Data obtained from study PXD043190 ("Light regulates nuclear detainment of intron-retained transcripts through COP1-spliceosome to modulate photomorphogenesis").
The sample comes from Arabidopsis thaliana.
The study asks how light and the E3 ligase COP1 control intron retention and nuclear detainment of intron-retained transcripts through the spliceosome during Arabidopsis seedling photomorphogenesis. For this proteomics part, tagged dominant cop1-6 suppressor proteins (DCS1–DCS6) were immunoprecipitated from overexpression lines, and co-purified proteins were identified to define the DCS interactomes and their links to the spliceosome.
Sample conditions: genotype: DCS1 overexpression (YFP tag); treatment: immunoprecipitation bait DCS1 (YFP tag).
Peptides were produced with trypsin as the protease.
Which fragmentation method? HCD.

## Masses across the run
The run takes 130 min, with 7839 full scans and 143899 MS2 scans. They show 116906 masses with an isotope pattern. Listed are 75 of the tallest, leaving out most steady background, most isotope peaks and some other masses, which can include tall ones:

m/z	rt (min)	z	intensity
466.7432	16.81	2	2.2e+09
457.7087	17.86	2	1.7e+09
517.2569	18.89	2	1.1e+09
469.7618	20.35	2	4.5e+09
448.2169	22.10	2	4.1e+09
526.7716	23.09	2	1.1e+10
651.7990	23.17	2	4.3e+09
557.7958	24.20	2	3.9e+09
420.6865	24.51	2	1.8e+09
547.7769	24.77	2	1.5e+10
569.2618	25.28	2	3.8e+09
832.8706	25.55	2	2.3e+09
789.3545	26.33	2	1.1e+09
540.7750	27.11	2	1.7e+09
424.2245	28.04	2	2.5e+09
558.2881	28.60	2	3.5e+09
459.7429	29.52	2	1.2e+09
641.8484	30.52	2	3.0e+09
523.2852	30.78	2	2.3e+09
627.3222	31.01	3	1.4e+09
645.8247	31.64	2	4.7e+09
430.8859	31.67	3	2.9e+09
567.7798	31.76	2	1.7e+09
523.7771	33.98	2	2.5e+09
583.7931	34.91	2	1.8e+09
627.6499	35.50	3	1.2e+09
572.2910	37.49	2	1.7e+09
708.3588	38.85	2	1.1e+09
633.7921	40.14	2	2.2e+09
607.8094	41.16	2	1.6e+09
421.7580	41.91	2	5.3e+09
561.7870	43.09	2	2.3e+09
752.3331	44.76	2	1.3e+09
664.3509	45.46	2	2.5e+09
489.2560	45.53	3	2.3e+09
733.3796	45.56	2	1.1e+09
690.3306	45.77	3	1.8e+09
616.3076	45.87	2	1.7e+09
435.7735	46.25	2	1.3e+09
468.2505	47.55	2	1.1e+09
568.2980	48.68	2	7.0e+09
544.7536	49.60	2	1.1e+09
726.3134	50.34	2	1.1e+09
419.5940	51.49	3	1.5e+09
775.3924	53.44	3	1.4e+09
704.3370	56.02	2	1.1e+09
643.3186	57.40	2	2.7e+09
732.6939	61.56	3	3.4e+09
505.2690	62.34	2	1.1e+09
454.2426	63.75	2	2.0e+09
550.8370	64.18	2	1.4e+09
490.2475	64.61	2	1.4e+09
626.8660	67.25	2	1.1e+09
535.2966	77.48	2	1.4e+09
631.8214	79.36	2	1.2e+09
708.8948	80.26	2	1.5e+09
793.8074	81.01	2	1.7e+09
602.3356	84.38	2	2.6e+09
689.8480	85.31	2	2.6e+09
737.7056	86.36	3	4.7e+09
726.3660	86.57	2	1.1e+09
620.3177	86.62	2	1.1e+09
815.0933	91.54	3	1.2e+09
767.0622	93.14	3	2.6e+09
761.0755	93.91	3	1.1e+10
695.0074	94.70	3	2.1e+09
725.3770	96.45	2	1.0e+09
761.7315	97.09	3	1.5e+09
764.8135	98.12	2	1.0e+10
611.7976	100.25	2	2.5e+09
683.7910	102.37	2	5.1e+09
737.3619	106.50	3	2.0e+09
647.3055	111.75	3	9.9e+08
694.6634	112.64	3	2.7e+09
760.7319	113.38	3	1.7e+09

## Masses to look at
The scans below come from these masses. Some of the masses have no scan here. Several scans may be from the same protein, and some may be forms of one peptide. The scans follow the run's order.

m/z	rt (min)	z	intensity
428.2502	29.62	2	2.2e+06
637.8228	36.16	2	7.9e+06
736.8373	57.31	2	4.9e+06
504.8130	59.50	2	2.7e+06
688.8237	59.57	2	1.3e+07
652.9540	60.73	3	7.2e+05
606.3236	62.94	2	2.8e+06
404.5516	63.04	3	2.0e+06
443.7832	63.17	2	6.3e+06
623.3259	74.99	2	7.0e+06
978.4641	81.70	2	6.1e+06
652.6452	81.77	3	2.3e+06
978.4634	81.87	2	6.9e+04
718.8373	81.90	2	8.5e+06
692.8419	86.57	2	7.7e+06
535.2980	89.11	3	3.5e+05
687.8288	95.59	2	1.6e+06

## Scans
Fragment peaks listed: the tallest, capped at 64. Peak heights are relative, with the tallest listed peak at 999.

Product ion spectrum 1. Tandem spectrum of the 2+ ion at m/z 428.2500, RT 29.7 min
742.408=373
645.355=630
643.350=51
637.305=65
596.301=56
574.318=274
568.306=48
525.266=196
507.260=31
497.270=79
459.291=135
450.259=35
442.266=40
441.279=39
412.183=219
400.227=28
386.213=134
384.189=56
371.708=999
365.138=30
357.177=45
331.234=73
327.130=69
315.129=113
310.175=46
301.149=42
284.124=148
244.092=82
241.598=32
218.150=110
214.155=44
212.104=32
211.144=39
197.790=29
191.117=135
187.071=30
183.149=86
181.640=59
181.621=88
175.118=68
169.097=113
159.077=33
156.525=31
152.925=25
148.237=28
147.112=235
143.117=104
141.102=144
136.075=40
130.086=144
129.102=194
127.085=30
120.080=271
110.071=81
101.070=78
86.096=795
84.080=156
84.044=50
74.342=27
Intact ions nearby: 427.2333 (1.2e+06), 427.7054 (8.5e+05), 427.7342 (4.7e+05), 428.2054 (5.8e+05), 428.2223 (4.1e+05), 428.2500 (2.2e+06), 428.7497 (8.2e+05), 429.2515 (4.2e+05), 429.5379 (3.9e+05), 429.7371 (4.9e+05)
Best candidate: LPADQLAK
Confidence: 99%
Alternatives: -
What each peak is:
742.408=373 [y7]
645.355=630 [y6]
643.350=51 [none]
637.305=65 [none]
596.301=56 [int. PADQLA]
574.318=274 [y5]
568.306=48 [none]
525.266=196 [b5]
507.260=31 [b5-H2O]
497.270=79 [a5]
459.291=135 [y4]
450.259=35 [none]
442.266=40 [y4-NH3]
441.279=39 [y4-H2O]
412.183=219 [int. PADQ]
400.227=28 [none]
386.213=134 [none]
384.189=56 [none]
371.708=999 [y7^2+]
365.138=30 [none]
357.177=45 [int. DQL]
331.234=73 [y3]
327.130=69 [none]
315.129=113 [int. ADQ]
310.175=46 [none]
301.149=42 [none]
284.124=148 [int. PAD]
244.092=82 [int. DQ]
241.598=32 [none]
218.150=110 [y2]
214.155=44 [none]
212.104=32 [none]
211.144=39 [b2]
197.790=29 [none]
191.117=135 [none]
187.071=30 [int. AD]
183.149=86 [a2]
181.640=59 [none]
181.621=88 [none]
175.118=68 [none]
169.097=113 [int. PA]
159.077=33 [int. AD-CO]
156.525=31 [none]
152.925=25 [none]
148.237=28 [none]
147.112=235 [y1]
143.117=104 [none]
141.102=144 [int. PA-CO]
136.075=40 [none]
130.086=144 [y1-NH3]
129.102=194 [y1-H2O]
127.085=30 [none]
120.080=271 [none]
110.071=81 [none]
101.070=78 [immonium Q]
86.096=795 [immonium L/I]
84.080=156 [immonium K-NH3]
84.044=50 [immonium Q-NH3]
74.342=27 [none]

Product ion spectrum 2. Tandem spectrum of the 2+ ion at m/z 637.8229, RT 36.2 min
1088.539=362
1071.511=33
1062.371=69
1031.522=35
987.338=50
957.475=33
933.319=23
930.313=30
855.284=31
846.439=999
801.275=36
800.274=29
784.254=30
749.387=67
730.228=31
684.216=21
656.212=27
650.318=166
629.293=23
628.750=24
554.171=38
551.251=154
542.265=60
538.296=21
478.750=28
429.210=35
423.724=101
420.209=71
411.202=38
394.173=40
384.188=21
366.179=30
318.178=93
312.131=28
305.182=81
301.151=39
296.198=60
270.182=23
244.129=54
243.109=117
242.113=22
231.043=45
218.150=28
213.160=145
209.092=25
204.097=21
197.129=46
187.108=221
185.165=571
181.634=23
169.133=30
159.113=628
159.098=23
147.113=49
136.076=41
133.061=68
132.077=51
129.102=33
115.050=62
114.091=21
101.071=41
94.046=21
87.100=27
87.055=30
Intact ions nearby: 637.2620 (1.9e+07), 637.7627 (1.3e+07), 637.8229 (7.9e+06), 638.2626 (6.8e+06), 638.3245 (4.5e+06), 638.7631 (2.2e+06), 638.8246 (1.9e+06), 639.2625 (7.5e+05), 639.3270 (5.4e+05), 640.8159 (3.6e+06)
Best candidate: SVGGQPVVMDSAK
Confidence: 99%
Alternatives: -
What each peak is:
1088.539=362 [y11]
1071.511=33 [y11-NH3]
1062.371=69 [none]
1031.522=35 [y10]
987.338=50 [none]
957.475=33 [y9-NH3]
933.319=23 [none]
930.313=30 [none]
855.284=31 [none]
846.439=999 [y8]
801.275=36 [none]
800.274=29 [none]
784.254=30 [none]
749.387=67 [y7]
730.228=31 [none]
684.216=21 [none]
656.212=27 [none]
650.318=166 [y6]
629.293=23 [int. PVVMDS]
628.750=24 [none]
554.171=38 [none]
551.251=154 [y5]
542.265=60 [int. PVVMD]
538.296=21 [none]
478.750=28 [y9-H2O^2+]
429.210=35 [b5]
423.724=101 [y8^2+]
420.209=71 [y4]
411.202=38 [b5-H2O]
394.173=40 [none]
384.188=21 [none]
366.179=30 [none]
318.178=93 [none]
312.131=28 [none]
305.182=81 [y3]
301.151=39 [b4]
296.198=60 [int. PVV]
270.182=23 [none]
244.129=54 [b3]
243.109=117 [int. GGQ]
242.113=22 [none]
231.043=45 [none]
218.150=28 [y2]
213.160=145 [none]
209.092=25 [none]
204.097=21 [none]
197.129=46 [int. PV]
187.108=221 [b2]
185.165=571 [none]
181.634=23 [none]
169.133=30 [int. PV-CO]
159.113=628 [a2]
159.098=23 [none]
147.113=49 [y1]
136.076=41 [none]
133.061=68 [none]
132.077=51 [none]
129.102=33 [y1-H2O]
115.050=62 [int. GG]
114.091=21 [none]
101.071=41 [immonium Q]
94.046=21 [none]
87.100=27 [none]
87.055=30 [int. GG-CO]

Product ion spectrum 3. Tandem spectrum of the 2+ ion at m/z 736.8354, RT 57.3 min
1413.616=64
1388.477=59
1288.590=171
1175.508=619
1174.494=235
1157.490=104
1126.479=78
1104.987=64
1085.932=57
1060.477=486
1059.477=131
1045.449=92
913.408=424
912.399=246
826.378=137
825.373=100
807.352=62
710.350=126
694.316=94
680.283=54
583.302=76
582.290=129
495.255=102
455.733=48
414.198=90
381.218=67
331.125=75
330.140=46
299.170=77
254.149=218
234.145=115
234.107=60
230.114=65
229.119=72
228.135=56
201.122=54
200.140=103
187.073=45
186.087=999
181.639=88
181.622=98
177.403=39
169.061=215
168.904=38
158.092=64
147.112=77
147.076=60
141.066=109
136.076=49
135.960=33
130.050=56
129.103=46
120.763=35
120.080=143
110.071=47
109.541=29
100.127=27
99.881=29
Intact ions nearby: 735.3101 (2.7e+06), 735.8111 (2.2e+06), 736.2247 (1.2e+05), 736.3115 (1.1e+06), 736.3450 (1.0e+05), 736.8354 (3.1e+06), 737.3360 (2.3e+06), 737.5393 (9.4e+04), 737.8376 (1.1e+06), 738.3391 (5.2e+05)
Best candidate: ANIDFSDQSNFSK
Confidence: 99%
Alternatives: -
What each peak is:
1413.616=64 [none]
1388.477=59 [none]
1288.590=171 [none]
1175.508=619 [none]
1174.494=235 [y10]
1157.490=104 [y10-NH3]
1126.479=78 [none]
1104.987=64 [none]
1085.932=57 [none]
1060.477=486 [none]
1059.477=131 [y9]
1045.449=92 [none]
913.408=424 [none]
912.399=246 [y8]
826.378=137 [none]
825.373=100 [y7]
807.352=62 [y7-H2O]
710.350=126 [y6]
694.316=94 [none]
680.283=54 [none]
583.302=76 [none]
582.290=129 [y5]
495.255=102 [y4]
455.733=48 [none]
414.198=90 [b4]
381.218=67 [y3]
331.125=75 [int. SDQ]
330.140=46 [int. QSN]
299.170=77 [b3]
254.149=218 [none]
234.145=115 [y2]
234.107=60 [none]
230.114=65 [none]
229.119=72 [int. ID]
228.135=56 [int. NI]
201.122=54 [int. ID-CO]
200.140=103 [int. NI-CO]
187.073=45 [none]
186.087=999 [b2]
181.639=88 [none]
181.622=98 [none]
177.403=39 [none]
169.061=215 [b2-NH3]
168.904=38 [none]
158.092=64 [a2]
147.112=77 [y1]
147.076=60 [none]
141.066=109 [none]
136.076=49 [none]
135.960=33 [none]
130.050=56 [none]
129.103=46 [y1-H2O]
120.763=35 [none]
120.080=143 [immonium F]
110.071=47 [none]
109.541=29 [none]
100.127=27 [none]
99.881=29 [none]

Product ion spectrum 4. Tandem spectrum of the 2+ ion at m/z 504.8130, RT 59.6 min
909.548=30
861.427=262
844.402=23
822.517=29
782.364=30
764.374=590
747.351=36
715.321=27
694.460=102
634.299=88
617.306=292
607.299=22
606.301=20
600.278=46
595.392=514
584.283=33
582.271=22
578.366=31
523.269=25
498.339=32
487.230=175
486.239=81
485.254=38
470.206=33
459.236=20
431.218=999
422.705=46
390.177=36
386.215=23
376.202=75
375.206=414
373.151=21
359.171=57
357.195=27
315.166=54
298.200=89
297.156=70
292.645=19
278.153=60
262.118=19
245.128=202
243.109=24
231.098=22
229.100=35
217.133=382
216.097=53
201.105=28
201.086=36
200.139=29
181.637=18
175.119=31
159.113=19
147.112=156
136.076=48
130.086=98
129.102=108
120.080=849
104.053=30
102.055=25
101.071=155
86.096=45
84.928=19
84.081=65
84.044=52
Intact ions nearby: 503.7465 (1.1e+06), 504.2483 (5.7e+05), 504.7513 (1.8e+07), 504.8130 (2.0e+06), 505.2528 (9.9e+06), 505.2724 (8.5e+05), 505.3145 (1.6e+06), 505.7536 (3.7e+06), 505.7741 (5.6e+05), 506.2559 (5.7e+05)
Best candidate: VSQVPPILR
Confidence: 90%
Alternatives: -
What each peak is:
909.548=30 [y8]
861.427=262 [none]
844.402=23 [none]
822.517=29 [y7]
782.364=30 [none]
764.374=590 [none]
747.351=36 [none]
715.321=27 [none]
694.460=102 [y6]
634.299=88 [none]
617.306=292 [none]
607.299=22 [none]
606.301=20 [none]
600.278=46 [none]
595.392=514 [y5]
584.283=33 [none]
582.271=22 [none]
578.366=31 [y5-NH3]
523.269=25 [none]
498.339=32 [y4]
487.230=175 [none]
486.239=81 [none]
485.254=38 [none]
470.206=33 [none]
459.236=20 [none]
431.218=999 [none]
422.705=46 [none]
390.177=36 [none]
386.215=23 [none]
376.202=75 [none]
375.206=414 [none]
373.151=21 [none]
359.171=57 [none]
357.195=27 [none]
315.166=54 [b3]
298.200=89 [y5^2+]
297.156=70 [b3-H2O]
292.645=19 [none]
278.153=60 [none]
262.118=19 [none]
245.128=202 [none]
243.109=24 [none]
231.098=22 [none]
229.100=35 [none]
217.133=382 [none]
216.097=53 [none]
201.105=28 [none]
201.086=36 [none]
200.139=29 [none]
181.637=18 [none]
175.119=31 [y1]
159.113=19 [a2]
147.112=156 [none]
136.076=48 [none]
130.086=98 [none]
129.102=108 [none]
120.080=849 [none]
104.053=30 [none]
102.055=25 [none]
101.071=155 [immonium Q]
86.096=45 [immonium L/I]
84.928=19 [none]
84.081=65 [none]
84.044=52 [immonium Q-NH3]

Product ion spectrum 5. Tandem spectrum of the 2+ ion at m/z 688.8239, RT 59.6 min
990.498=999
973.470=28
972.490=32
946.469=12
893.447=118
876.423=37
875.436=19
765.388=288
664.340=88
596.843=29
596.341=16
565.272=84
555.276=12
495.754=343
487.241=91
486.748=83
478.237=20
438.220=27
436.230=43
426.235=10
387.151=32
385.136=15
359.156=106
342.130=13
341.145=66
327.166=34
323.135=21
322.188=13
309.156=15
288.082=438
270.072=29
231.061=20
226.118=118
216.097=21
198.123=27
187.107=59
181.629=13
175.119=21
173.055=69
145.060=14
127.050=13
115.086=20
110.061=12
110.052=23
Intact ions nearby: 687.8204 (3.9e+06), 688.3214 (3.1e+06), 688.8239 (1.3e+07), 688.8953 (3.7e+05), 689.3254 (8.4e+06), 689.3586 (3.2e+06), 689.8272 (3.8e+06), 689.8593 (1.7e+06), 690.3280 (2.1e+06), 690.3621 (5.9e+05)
Best candidate: GDDVPQTVENFR
Confidence: 99%
Alternatives: -
What each peak is:
990.498=999 [y8]
973.470=28 [y8-NH3]
972.490=32 [y8-H2O]
946.469=12 [none]
893.447=118 [y7]
876.423=37 [y7-NH3]
875.436=19 [y7-H2O]
765.388=288 [y6]
664.340=88 [y5]
596.843=29 [none]
596.341=16 [none]
565.272=84 [y4]
555.276=12 [int. PQTVE]
495.754=343 [y8^2+]
487.241=91 [y8-NH3^2+]
486.748=83 [y8-H2O^2+]
478.237=20 [none]
438.220=27 [y7-H2O^2+]
436.230=43 [y3]
426.235=10 [int. VPQT]
387.151=32 [b4]
385.136=15 [none]
359.156=106 [a4]
342.130=13 [none]
341.145=66 [none]
327.166=34 [int. PQT]
323.135=21 [none]
322.188=13 [y2]
309.156=15 [int. PQT-H2O]
288.082=438 [b3]
270.072=29 [b3-H2O]
231.061=20 [int. DD]
226.118=118 [int. PQ]
216.097=21 [none]
198.123=27 [int. PQ-CO]
187.107=59 [none]
181.629=13 [none]
175.119=21 [y1]
173.055=69 [b2]
145.060=14 [a2]
127.050=13 [none]
115.086=20 [none]
110.061=12 [none]
110.052=23 [none]

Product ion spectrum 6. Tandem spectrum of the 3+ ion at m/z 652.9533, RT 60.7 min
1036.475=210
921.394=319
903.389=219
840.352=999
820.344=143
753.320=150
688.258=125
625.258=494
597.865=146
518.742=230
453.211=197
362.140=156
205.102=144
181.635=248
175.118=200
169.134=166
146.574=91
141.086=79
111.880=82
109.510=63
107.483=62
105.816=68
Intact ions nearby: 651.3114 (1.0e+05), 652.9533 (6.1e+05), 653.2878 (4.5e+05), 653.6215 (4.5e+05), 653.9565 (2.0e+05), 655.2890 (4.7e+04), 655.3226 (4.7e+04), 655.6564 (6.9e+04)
Best candidate: MTELETDTPVSQGDYDR
Confidence: 99%
Alternatives: -
What each peak is:
1036.475=210 [y9]
921.394=319 [b8]
903.389=219 [b8-H2O]
840.352=999 [y7]
820.344=143 [b7]
753.320=150 [y6]
688.258=125 [none]
625.258=494 [y5]
597.865=146 [none]
518.742=230 [y9^2+]
453.211=197 [y3]
362.140=156 [b3]
205.102=144 [a2]
181.635=248 [none]
175.118=200 [y1]
169.134=166 [none]
146.574=91 [none]
141.086=79 [none]
111.880=82 [none]
109.510=63 [none]
107.483=62 [none]
105.816=68 [none]

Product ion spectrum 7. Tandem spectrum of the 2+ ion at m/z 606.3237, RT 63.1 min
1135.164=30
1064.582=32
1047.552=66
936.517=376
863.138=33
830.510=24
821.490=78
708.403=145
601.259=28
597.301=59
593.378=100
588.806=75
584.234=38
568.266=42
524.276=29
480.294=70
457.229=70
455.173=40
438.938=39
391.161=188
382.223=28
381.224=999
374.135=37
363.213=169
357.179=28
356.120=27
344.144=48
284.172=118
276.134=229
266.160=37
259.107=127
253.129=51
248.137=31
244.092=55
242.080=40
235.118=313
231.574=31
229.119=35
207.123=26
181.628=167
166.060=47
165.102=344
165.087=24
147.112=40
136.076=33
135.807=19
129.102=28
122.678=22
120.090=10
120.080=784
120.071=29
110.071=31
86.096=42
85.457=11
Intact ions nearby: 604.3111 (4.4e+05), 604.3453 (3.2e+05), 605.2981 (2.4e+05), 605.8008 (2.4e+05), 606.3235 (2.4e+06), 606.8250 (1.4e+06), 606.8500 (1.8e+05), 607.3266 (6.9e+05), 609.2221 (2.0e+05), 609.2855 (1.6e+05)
Best candidate: FQDLDLVPHK
Confidence: 99%
Alternatives: -
What each peak is:
1135.164=30 [none]
1064.582=32 [y9]
1047.552=66 [y9-NH3]
936.517=376 [y8]
863.138=33 [none]
830.510=24 [none]
821.490=78 [y7]
708.403=145 [y6]
601.259=28 [b5-H2O]
597.301=59 [none]
593.378=100 [y5]
588.806=75 [none]
584.234=38 [none]
568.266=42 [none]
524.276=29 [none]
480.294=70 [y4]
457.229=70 [int. DLDL]
455.173=40 [none]
438.938=39 [none]
391.161=188 [b3]
382.223=28 [none]
381.224=999 [y3]
374.135=37 [b3-NH3]
363.213=169 [y3-H2O]
357.179=28 [int. QDL]
356.120=27 [none]
344.144=48 [int. DLD]
284.172=118 [y2]
276.134=229 [b2]
266.160=37 [y2-H2O]
259.107=127 [b2-NH3]
253.129=51 [none]
248.137=31 [a2]
244.092=55 [int. QD]
242.080=40 [none]
235.118=313 [int. PH]
231.574=31 [none]
229.119=35 [int. DL]
207.123=26 [int. PH-CO]
181.628=167 [none]
166.060=47 [none]
165.102=344 [none]
165.087=24 [none]
147.112=40 [y1]
136.076=33 [none]
135.807=19 [none]
129.102=28 [y1-H2O]
122.678=22 [none]
120.090=10 [none]
120.080=784 [immonium F]
120.071=29 [none]
110.071=31 [immonium H]
86.096=42 [immonium L/I]
85.457=11 [none]

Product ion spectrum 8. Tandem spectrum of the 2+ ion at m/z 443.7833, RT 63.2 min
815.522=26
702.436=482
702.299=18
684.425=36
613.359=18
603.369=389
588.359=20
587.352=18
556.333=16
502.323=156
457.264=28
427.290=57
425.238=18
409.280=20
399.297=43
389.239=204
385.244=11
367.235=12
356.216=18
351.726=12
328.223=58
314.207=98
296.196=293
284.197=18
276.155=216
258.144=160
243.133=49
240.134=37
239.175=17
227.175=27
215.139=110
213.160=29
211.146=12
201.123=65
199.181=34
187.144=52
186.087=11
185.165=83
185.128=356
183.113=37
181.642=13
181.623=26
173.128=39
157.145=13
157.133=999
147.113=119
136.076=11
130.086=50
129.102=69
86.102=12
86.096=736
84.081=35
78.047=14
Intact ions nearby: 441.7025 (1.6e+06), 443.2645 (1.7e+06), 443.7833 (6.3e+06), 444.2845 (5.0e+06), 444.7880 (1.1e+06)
Best candidate: ALVTLIEK
Confidence: 99%
Alternatives: -
What each peak is:
815.522=26 [y7]
702.436=482 [y6]
702.299=18 [none]
684.425=36 [y6-H2O]
613.359=18 [none]
603.369=389 [y5]
588.359=20 [none]
587.352=18 [none]
556.333=16 [none]
502.323=156 [y4]
457.264=28 [int. TLIE]
427.290=57 [int. LVTL]
425.238=18 [none]
409.280=20 [none]
399.297=43 [none]
389.239=204 [y3]
385.244=11 [b4]
367.235=12 [b4-H2O]
356.216=18 [int. LIE]
351.726=12 [y6^2+]
328.223=58 [int. TLI]
314.207=98 [int. LVT]
296.196=293 [int. LVT-H2O]
284.197=18 [b3]
276.155=216 [y2]
258.144=160 [y2-H2O]
243.133=49 [int. IE]
240.134=37 [none]
239.175=17 [none]
227.175=27 [int. LI]
215.139=110 [int. TL]
213.160=29 [int. LV]
211.146=12 [none]
201.123=65 [int. VT]
199.181=34 [int. LI-CO]
187.144=52 [int. TL-CO]
186.087=11 [none]
185.165=83 [int. LV-CO]
185.128=356 [b2]
183.113=37 [int. VT-H2O]
181.642=13 [none]
181.623=26 [none]
173.128=39 [int. VT-CO]
157.145=13 [none]
157.133=999 [a2]
147.113=119 [y1]
136.076=11 [none]
130.086=50 [y1-NH3]
129.102=69 [y1-H2O]
86.102=12 [none]
86.096=736 [immonium L/I]
84.081=35 [immonium K-NH3]
78.047=14 [none]

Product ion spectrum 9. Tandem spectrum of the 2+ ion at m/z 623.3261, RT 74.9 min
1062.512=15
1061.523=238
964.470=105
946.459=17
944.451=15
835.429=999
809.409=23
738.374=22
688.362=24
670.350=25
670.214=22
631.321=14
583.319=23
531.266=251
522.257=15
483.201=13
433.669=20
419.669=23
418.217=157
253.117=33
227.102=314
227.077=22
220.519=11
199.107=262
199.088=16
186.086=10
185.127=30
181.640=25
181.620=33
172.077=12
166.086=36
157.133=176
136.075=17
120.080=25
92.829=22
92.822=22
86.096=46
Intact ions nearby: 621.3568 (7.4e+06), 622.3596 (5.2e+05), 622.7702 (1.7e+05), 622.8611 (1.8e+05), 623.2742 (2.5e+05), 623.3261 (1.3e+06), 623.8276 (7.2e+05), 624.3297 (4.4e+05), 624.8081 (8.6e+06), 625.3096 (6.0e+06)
Best candidate: AIPEPSRLESF
Confidence: 99%
Alternatives: -
What each peak is:
1062.512=15 [none]
1061.523=238 [y9]
964.470=105 [y8]
946.459=17 [y8-H2O]
944.451=15 [none]
835.429=999 [y7]
809.409=23 [none]
738.374=22 [y6]
688.362=24 [none]
670.350=25 [int. PSRLES]
670.214=22 [none]
631.321=14 [none]
583.319=23 [int. PSRLE]
531.266=251 [y9^2+]
522.257=15 [y9-H2O^2+]
483.201=13 [none]
433.669=20 [none]
419.669=23 [none]
418.217=157 [y7^2+]
253.117=33 [y2]
227.102=314 [int. PE]
227.077=22 [none]
220.519=11 [none]
199.107=262 [int. PE-CO]
199.088=16 [none]
186.086=10 [none]
185.127=30 [b2]
181.640=25 [none]
181.620=33 [none]
172.077=12 [none]
166.086=36 [y1]
157.133=176 [a2]
136.075=17 [none]
120.080=25 [immonium F]
92.829=22 [none]
92.822=22 [none]
86.096=46 [immonium L/I]

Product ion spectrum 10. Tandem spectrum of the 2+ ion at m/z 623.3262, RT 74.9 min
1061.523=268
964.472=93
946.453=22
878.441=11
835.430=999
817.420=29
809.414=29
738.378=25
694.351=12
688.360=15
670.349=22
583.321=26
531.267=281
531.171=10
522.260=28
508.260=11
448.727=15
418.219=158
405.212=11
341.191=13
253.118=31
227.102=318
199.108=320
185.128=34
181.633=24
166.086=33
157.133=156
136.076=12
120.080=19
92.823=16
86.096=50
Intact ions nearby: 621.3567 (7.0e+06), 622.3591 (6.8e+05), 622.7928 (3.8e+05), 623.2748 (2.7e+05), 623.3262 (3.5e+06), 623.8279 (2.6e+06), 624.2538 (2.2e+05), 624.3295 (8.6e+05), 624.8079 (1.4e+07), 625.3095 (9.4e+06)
Same precursor as scan 9 and at about the same time. The peaks in common include that scan's y1, y2, y6, y7, y7^2+, y8, y9 and y9^2+.
Best candidate: AIPEPSRLESF
Confidence: 99%
Alternatives: -
What each peak is:
1061.523=268 [y9]
964.472=93 [y8]
946.453=22 [y8-H2O]
878.441=11 [none]
835.430=999 [y7]
817.420=29 [y7-H2O]
809.414=29 [none]
738.378=25 [y6]
694.351=12 [none]
688.360=15 [none]
670.349=22 [int. PSRLES]
583.321=26 [int. PSRLE]
531.267=281 [y9^2+]
531.171=10 [none]
522.260=28 [y9-H2O^2+]
508.260=11 [none]
448.727=15 [none]
418.219=158 [y7^2+]
405.212=11 [none]
341.191=13 [int. PSR]
253.118=31 [y2]
227.102=318 [int. PE]
199.108=320 [int. PE-CO]
185.128=34 [b2]
181.633=24 [none]
166.086=33 [y1]
157.133=156 [a2]
136.076=12 [none]
120.080=19 [immonium F]
92.823=16 [none]
86.096=50 [immonium L/I]

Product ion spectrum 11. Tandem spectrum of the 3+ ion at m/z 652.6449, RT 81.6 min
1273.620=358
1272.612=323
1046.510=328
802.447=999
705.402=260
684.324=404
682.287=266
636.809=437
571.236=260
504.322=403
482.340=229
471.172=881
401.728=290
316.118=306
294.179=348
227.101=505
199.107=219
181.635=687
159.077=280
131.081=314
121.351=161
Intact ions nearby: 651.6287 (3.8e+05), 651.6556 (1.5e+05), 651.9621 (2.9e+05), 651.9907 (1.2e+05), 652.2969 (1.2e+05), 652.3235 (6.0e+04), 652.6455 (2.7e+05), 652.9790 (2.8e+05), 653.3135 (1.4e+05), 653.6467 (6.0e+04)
Best candidate: SAGEEPLPEEDPSNPIFK
Confidence: 90%
Alternatives: -
What each peak is:
1273.620=358 [y11 13C]
1272.612=323 [y11]
1046.510=328 [y9]
802.447=999 [y7]
705.402=260 [y6]
684.324=404 [b7]
682.287=266 [none]
636.809=437 [y11^2+]
571.236=260 [b6]
504.322=403 [y4]
482.340=229 [none]
471.172=881 [int. PEED]
401.728=290 [y7^2+]
316.118=306 [none]
294.179=348 [y2]
227.101=505 [int. EP]
199.107=219 [int. EP-CO]
181.635=687 [none]
159.077=280 [b2]
131.081=314 [a2]
121.351=161 [none]

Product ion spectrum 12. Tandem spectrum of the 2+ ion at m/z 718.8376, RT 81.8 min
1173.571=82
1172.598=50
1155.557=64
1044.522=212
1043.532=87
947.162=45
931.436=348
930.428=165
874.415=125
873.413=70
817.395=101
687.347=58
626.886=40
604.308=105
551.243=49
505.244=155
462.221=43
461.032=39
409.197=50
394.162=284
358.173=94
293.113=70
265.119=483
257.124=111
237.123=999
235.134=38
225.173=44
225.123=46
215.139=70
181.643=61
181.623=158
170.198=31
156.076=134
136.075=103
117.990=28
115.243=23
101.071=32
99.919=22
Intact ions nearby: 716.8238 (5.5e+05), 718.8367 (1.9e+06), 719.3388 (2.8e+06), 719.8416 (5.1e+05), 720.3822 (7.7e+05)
Best candidate: TYELGGPDVFTTH
Confidence: 99%
Alternatives: -
What each peak is:
1173.571=82 [none]
1172.598=50 [none]
1155.557=64 [none]
1044.522=212 [none]
1043.532=87 [y10]
947.162=45 [none]
931.436=348 [none]
930.428=165 [y9]
874.415=125 [none]
873.413=70 [y8]
817.395=101 [none]
687.347=58 [none]
626.886=40 [none]
604.308=105 [y5]
551.243=49 [none]
505.244=155 [y4]
462.221=43 [none]
461.032=39 [none]
409.197=50 [none]
394.162=284 [b3]
358.173=94 [y3]
293.113=70 [int. YE]
265.119=483 [b2]
257.124=111 [y2]
237.123=999 [a2]
235.134=38 [none]
225.173=44 [none]
225.123=46 [none]
215.139=70 [none]
181.643=61 [none]
181.623=158 [none]
170.198=31 [none]
156.076=134 [y1]
136.075=103 [immonium Y]
117.990=28 [none]
115.243=23 [none]
101.071=32 [none]
99.919=22 [none]

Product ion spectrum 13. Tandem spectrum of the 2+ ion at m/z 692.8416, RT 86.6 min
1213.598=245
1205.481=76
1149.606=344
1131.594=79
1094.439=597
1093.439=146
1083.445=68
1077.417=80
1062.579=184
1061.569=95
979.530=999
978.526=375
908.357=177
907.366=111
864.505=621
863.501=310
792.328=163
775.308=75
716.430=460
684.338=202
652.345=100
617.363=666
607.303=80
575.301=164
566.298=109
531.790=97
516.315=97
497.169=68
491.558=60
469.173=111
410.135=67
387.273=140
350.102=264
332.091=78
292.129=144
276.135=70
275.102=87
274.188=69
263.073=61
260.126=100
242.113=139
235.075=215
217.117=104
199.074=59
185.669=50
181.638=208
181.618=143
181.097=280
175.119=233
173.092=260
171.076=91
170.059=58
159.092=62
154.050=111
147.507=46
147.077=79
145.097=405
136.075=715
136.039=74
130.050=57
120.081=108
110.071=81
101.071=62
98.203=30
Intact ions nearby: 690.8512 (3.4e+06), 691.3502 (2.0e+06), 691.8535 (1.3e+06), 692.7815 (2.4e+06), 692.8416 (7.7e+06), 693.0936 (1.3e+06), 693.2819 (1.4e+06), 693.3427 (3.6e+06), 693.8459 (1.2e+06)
Best candidate: TASM[Oxidation]DFVTELVR
Confidence: 99%
Alternatives: -
What each peak is:
1213.598=245 [none]
1205.481=76 [none]
1149.606=344 [none]
1131.594=79 [none]
1094.439=597 [none]
1093.439=146 [none]
1083.445=68 [none]
1077.417=80 [none]
1062.579=184 [none]
1061.569=95 [y9-CH4SO]
979.530=999 [none]
978.526=375 [y8]
908.357=177 [none]
907.366=111 [none]
864.505=621 [none]
863.501=310 [y7]
792.328=163 [none]
775.308=75 [none]
716.430=460 [y6]
684.338=202 [none]
652.345=100 [none]
617.363=666 [y5]
607.303=80 [none]
575.301=164 [none]
566.298=109 [none]
531.790=97 [none]
516.315=97 [y4]
497.169=68 [int. SM[Oxidation]DF]
491.558=60 [none]
469.173=111 [none]
410.135=67 [none]
387.273=140 [y3]
350.102=264 [int. SM[Oxidation]D]
332.091=78 [int. SM[Oxidation]D-H2O]
292.129=144 [none]
276.135=70 [none]
275.102=87 [none]
274.188=69 [y2]
263.073=61 [none]
260.126=100 [b3]
242.113=139 [b3-H2O]
235.075=215 [none]
217.117=104 [none]
199.074=59 [none]
185.669=50 [none]
181.638=208 [none]
181.618=143 [none]
181.097=280 [none]
175.119=233 [y1]
173.092=260 [b2]
171.076=91 [none]
170.059=58 [none]
159.092=62 [none]
154.050=111 [none]
147.507=46 [none]
147.077=79 [none]
145.097=405 [a2]
136.075=715 [none]
136.039=74 [none]
130.050=57 [none]
120.081=108 [immonium F]
110.071=81 [none]
101.071=62 [none]
98.203=30 [none]

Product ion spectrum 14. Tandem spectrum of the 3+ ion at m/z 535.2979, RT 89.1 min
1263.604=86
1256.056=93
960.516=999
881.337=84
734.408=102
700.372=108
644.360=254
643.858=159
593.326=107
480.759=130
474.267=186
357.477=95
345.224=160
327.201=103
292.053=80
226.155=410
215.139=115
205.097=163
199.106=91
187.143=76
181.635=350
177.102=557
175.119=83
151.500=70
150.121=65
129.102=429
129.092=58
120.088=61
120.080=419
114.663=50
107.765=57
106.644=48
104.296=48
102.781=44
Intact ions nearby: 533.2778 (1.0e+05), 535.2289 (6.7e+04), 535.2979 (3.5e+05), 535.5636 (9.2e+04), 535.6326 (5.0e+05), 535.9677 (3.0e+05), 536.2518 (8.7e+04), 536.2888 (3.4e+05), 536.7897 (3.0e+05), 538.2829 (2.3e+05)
Best candidate: GFITPKPEFIEGIR
Confidence: 99%
Alternatives: -
What each peak is:
1263.604=86 [none]
1256.056=93 [none]
960.516=999 [y8]
881.337=84 [none]
734.408=102 [y6]
700.372=108 [none]
644.360=254 [none]
643.858=159 [y11^2+]
593.326=107 [y10^2+]
480.759=130 [y8^2+]
474.267=186 [y4]
357.477=95 [none]
345.224=160 [y3]
327.201=103 [int. TPK]
292.053=80 [none]
226.155=410 [int. PK]
215.139=115 [int. IT]
205.097=163 [b2]
199.106=91 [int. TP]
187.143=76 [int. IT-CO]
181.635=350 [none]
177.102=557 [a2]
175.119=83 [y1]
151.500=70 [none]
150.121=65 [none]
129.102=429 [none]
129.092=58 [none]
120.088=61 [none]
120.080=419 [immonium F]
114.663=50 [none]
107.765=57 [none]
106.644=48 [none]
104.296=48 [none]
102.781=44 [none]

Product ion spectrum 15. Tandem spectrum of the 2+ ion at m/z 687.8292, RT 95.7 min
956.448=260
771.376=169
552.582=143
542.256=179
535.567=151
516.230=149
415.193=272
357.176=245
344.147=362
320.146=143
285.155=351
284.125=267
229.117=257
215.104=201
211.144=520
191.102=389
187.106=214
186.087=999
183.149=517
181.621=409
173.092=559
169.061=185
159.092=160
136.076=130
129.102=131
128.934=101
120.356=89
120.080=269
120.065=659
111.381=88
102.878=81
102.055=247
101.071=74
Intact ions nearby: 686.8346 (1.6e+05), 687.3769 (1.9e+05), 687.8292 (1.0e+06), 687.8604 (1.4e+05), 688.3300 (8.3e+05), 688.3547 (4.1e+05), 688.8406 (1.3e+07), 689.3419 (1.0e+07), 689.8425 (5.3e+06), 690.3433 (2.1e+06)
Best candidate: GQVEQWLDVEAT
Confidence: 99%
Alternatives: -
What each peak is:
956.448=260 [b8]
771.376=169 [none]
552.582=143 [none]
542.256=179 [b5]
535.567=151 [none]
516.230=149 [y5-H2O]
415.193=272 [none]
357.176=245 [int. QVE]
344.147=362 [int. DVE]
320.146=143 [y3]
285.155=351 [b3]
284.125=267 [none]
229.117=257 [int. VE]
215.104=201 [int. DV]
211.144=520 [none]
191.102=389 [y2]
187.106=214 [int. DV-CO]
186.087=999 [b2]
183.149=517 [none]
181.621=409 [none]
173.092=559 [y2-H2O]
169.061=185 [b2-NH3]
159.092=160 [immonium W]
136.076=130 [none]
129.102=131 [none]
128.934=101 [none]
120.356=89 [none]
120.080=269 [none]
120.065=659 [y1]
111.381=88 [none]
102.878=81 [none]
102.055=247 [y1-H2O]
101.071=74 [immonium Q]

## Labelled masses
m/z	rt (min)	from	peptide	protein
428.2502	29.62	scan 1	LPADQLAK	OMR1
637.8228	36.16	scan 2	SVGGQPVVMDSAK	GSA2
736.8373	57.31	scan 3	ANIDFSDQSNFSK	At3g59020
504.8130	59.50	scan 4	VSQVPPILR	At3g59020
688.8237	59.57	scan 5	GDDVPQTVENFR	PNSL5
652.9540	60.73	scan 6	MTELETDTPVSQGDYDR	TIF3H1
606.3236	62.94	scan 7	FQDLDLVPHK	At2g20360
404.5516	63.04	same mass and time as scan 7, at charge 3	FQDLDLVPHK	At2g20360
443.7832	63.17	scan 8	ALVTLIEK	GSTF9
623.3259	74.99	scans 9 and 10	AIPEPSRLESF	TIF3H1
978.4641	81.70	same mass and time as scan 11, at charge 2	SAGEEPLPEEDPSNPIFK	TIF3H1
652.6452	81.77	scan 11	SAGEEPLPEEDPSNPIFK	TIF3H1
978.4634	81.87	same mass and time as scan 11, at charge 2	SAGEEPLPEEDPSNPIFK	TIF3H1
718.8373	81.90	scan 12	TYELGGPDVFTTH	At2g20360
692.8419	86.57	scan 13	TASM[Oxidation]DFVTELVR	At3g59020
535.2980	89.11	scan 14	GFITPKPEFIEGIR	GSA2
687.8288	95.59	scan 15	GQVEQWLDVEAT	GSTF9 (or a close relative)

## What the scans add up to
- Scans 2 and 14: 2 peptides of Glutamate-1-semialdehyde 2,1-aminomutase 2, chloroplastic (GSA2, Q42522). These scans cover residues 75-87 and 258-271 of its 472 residues.
- Scans 3, 4 and 13: 3 peptides of Importin beta-like SAD2 homolog (At3g59020, F4J738). These scans cover residues 97-105, 388-399 and 488-500 of its 1030 residues.
- Scans 6, 9, 10 and 11: 3 peptides of Eukaryotic translation initiation factor 3 subunit H (TIF3H1, Q9C5Z2). These scans cover residues 200-216 and 276-304 of its 337 residues.
- Scans 7 and 12: 2 peptides of NADH dehydrogenase [ubiquinone] 1 alpha subcomplex subunit 9, mitochondrial (At2g20360, Q9SK66). These scans cover residues 279-291 and 360-369 of its 402 residues.
- Scans 8 and 15: 2 peptides of Glutathione S-transferase F9 (GSTF9, O80852). These scans cover residues 16-23 and 93-104 of its 215 residues. 1 of the peptides could also come from a close relative.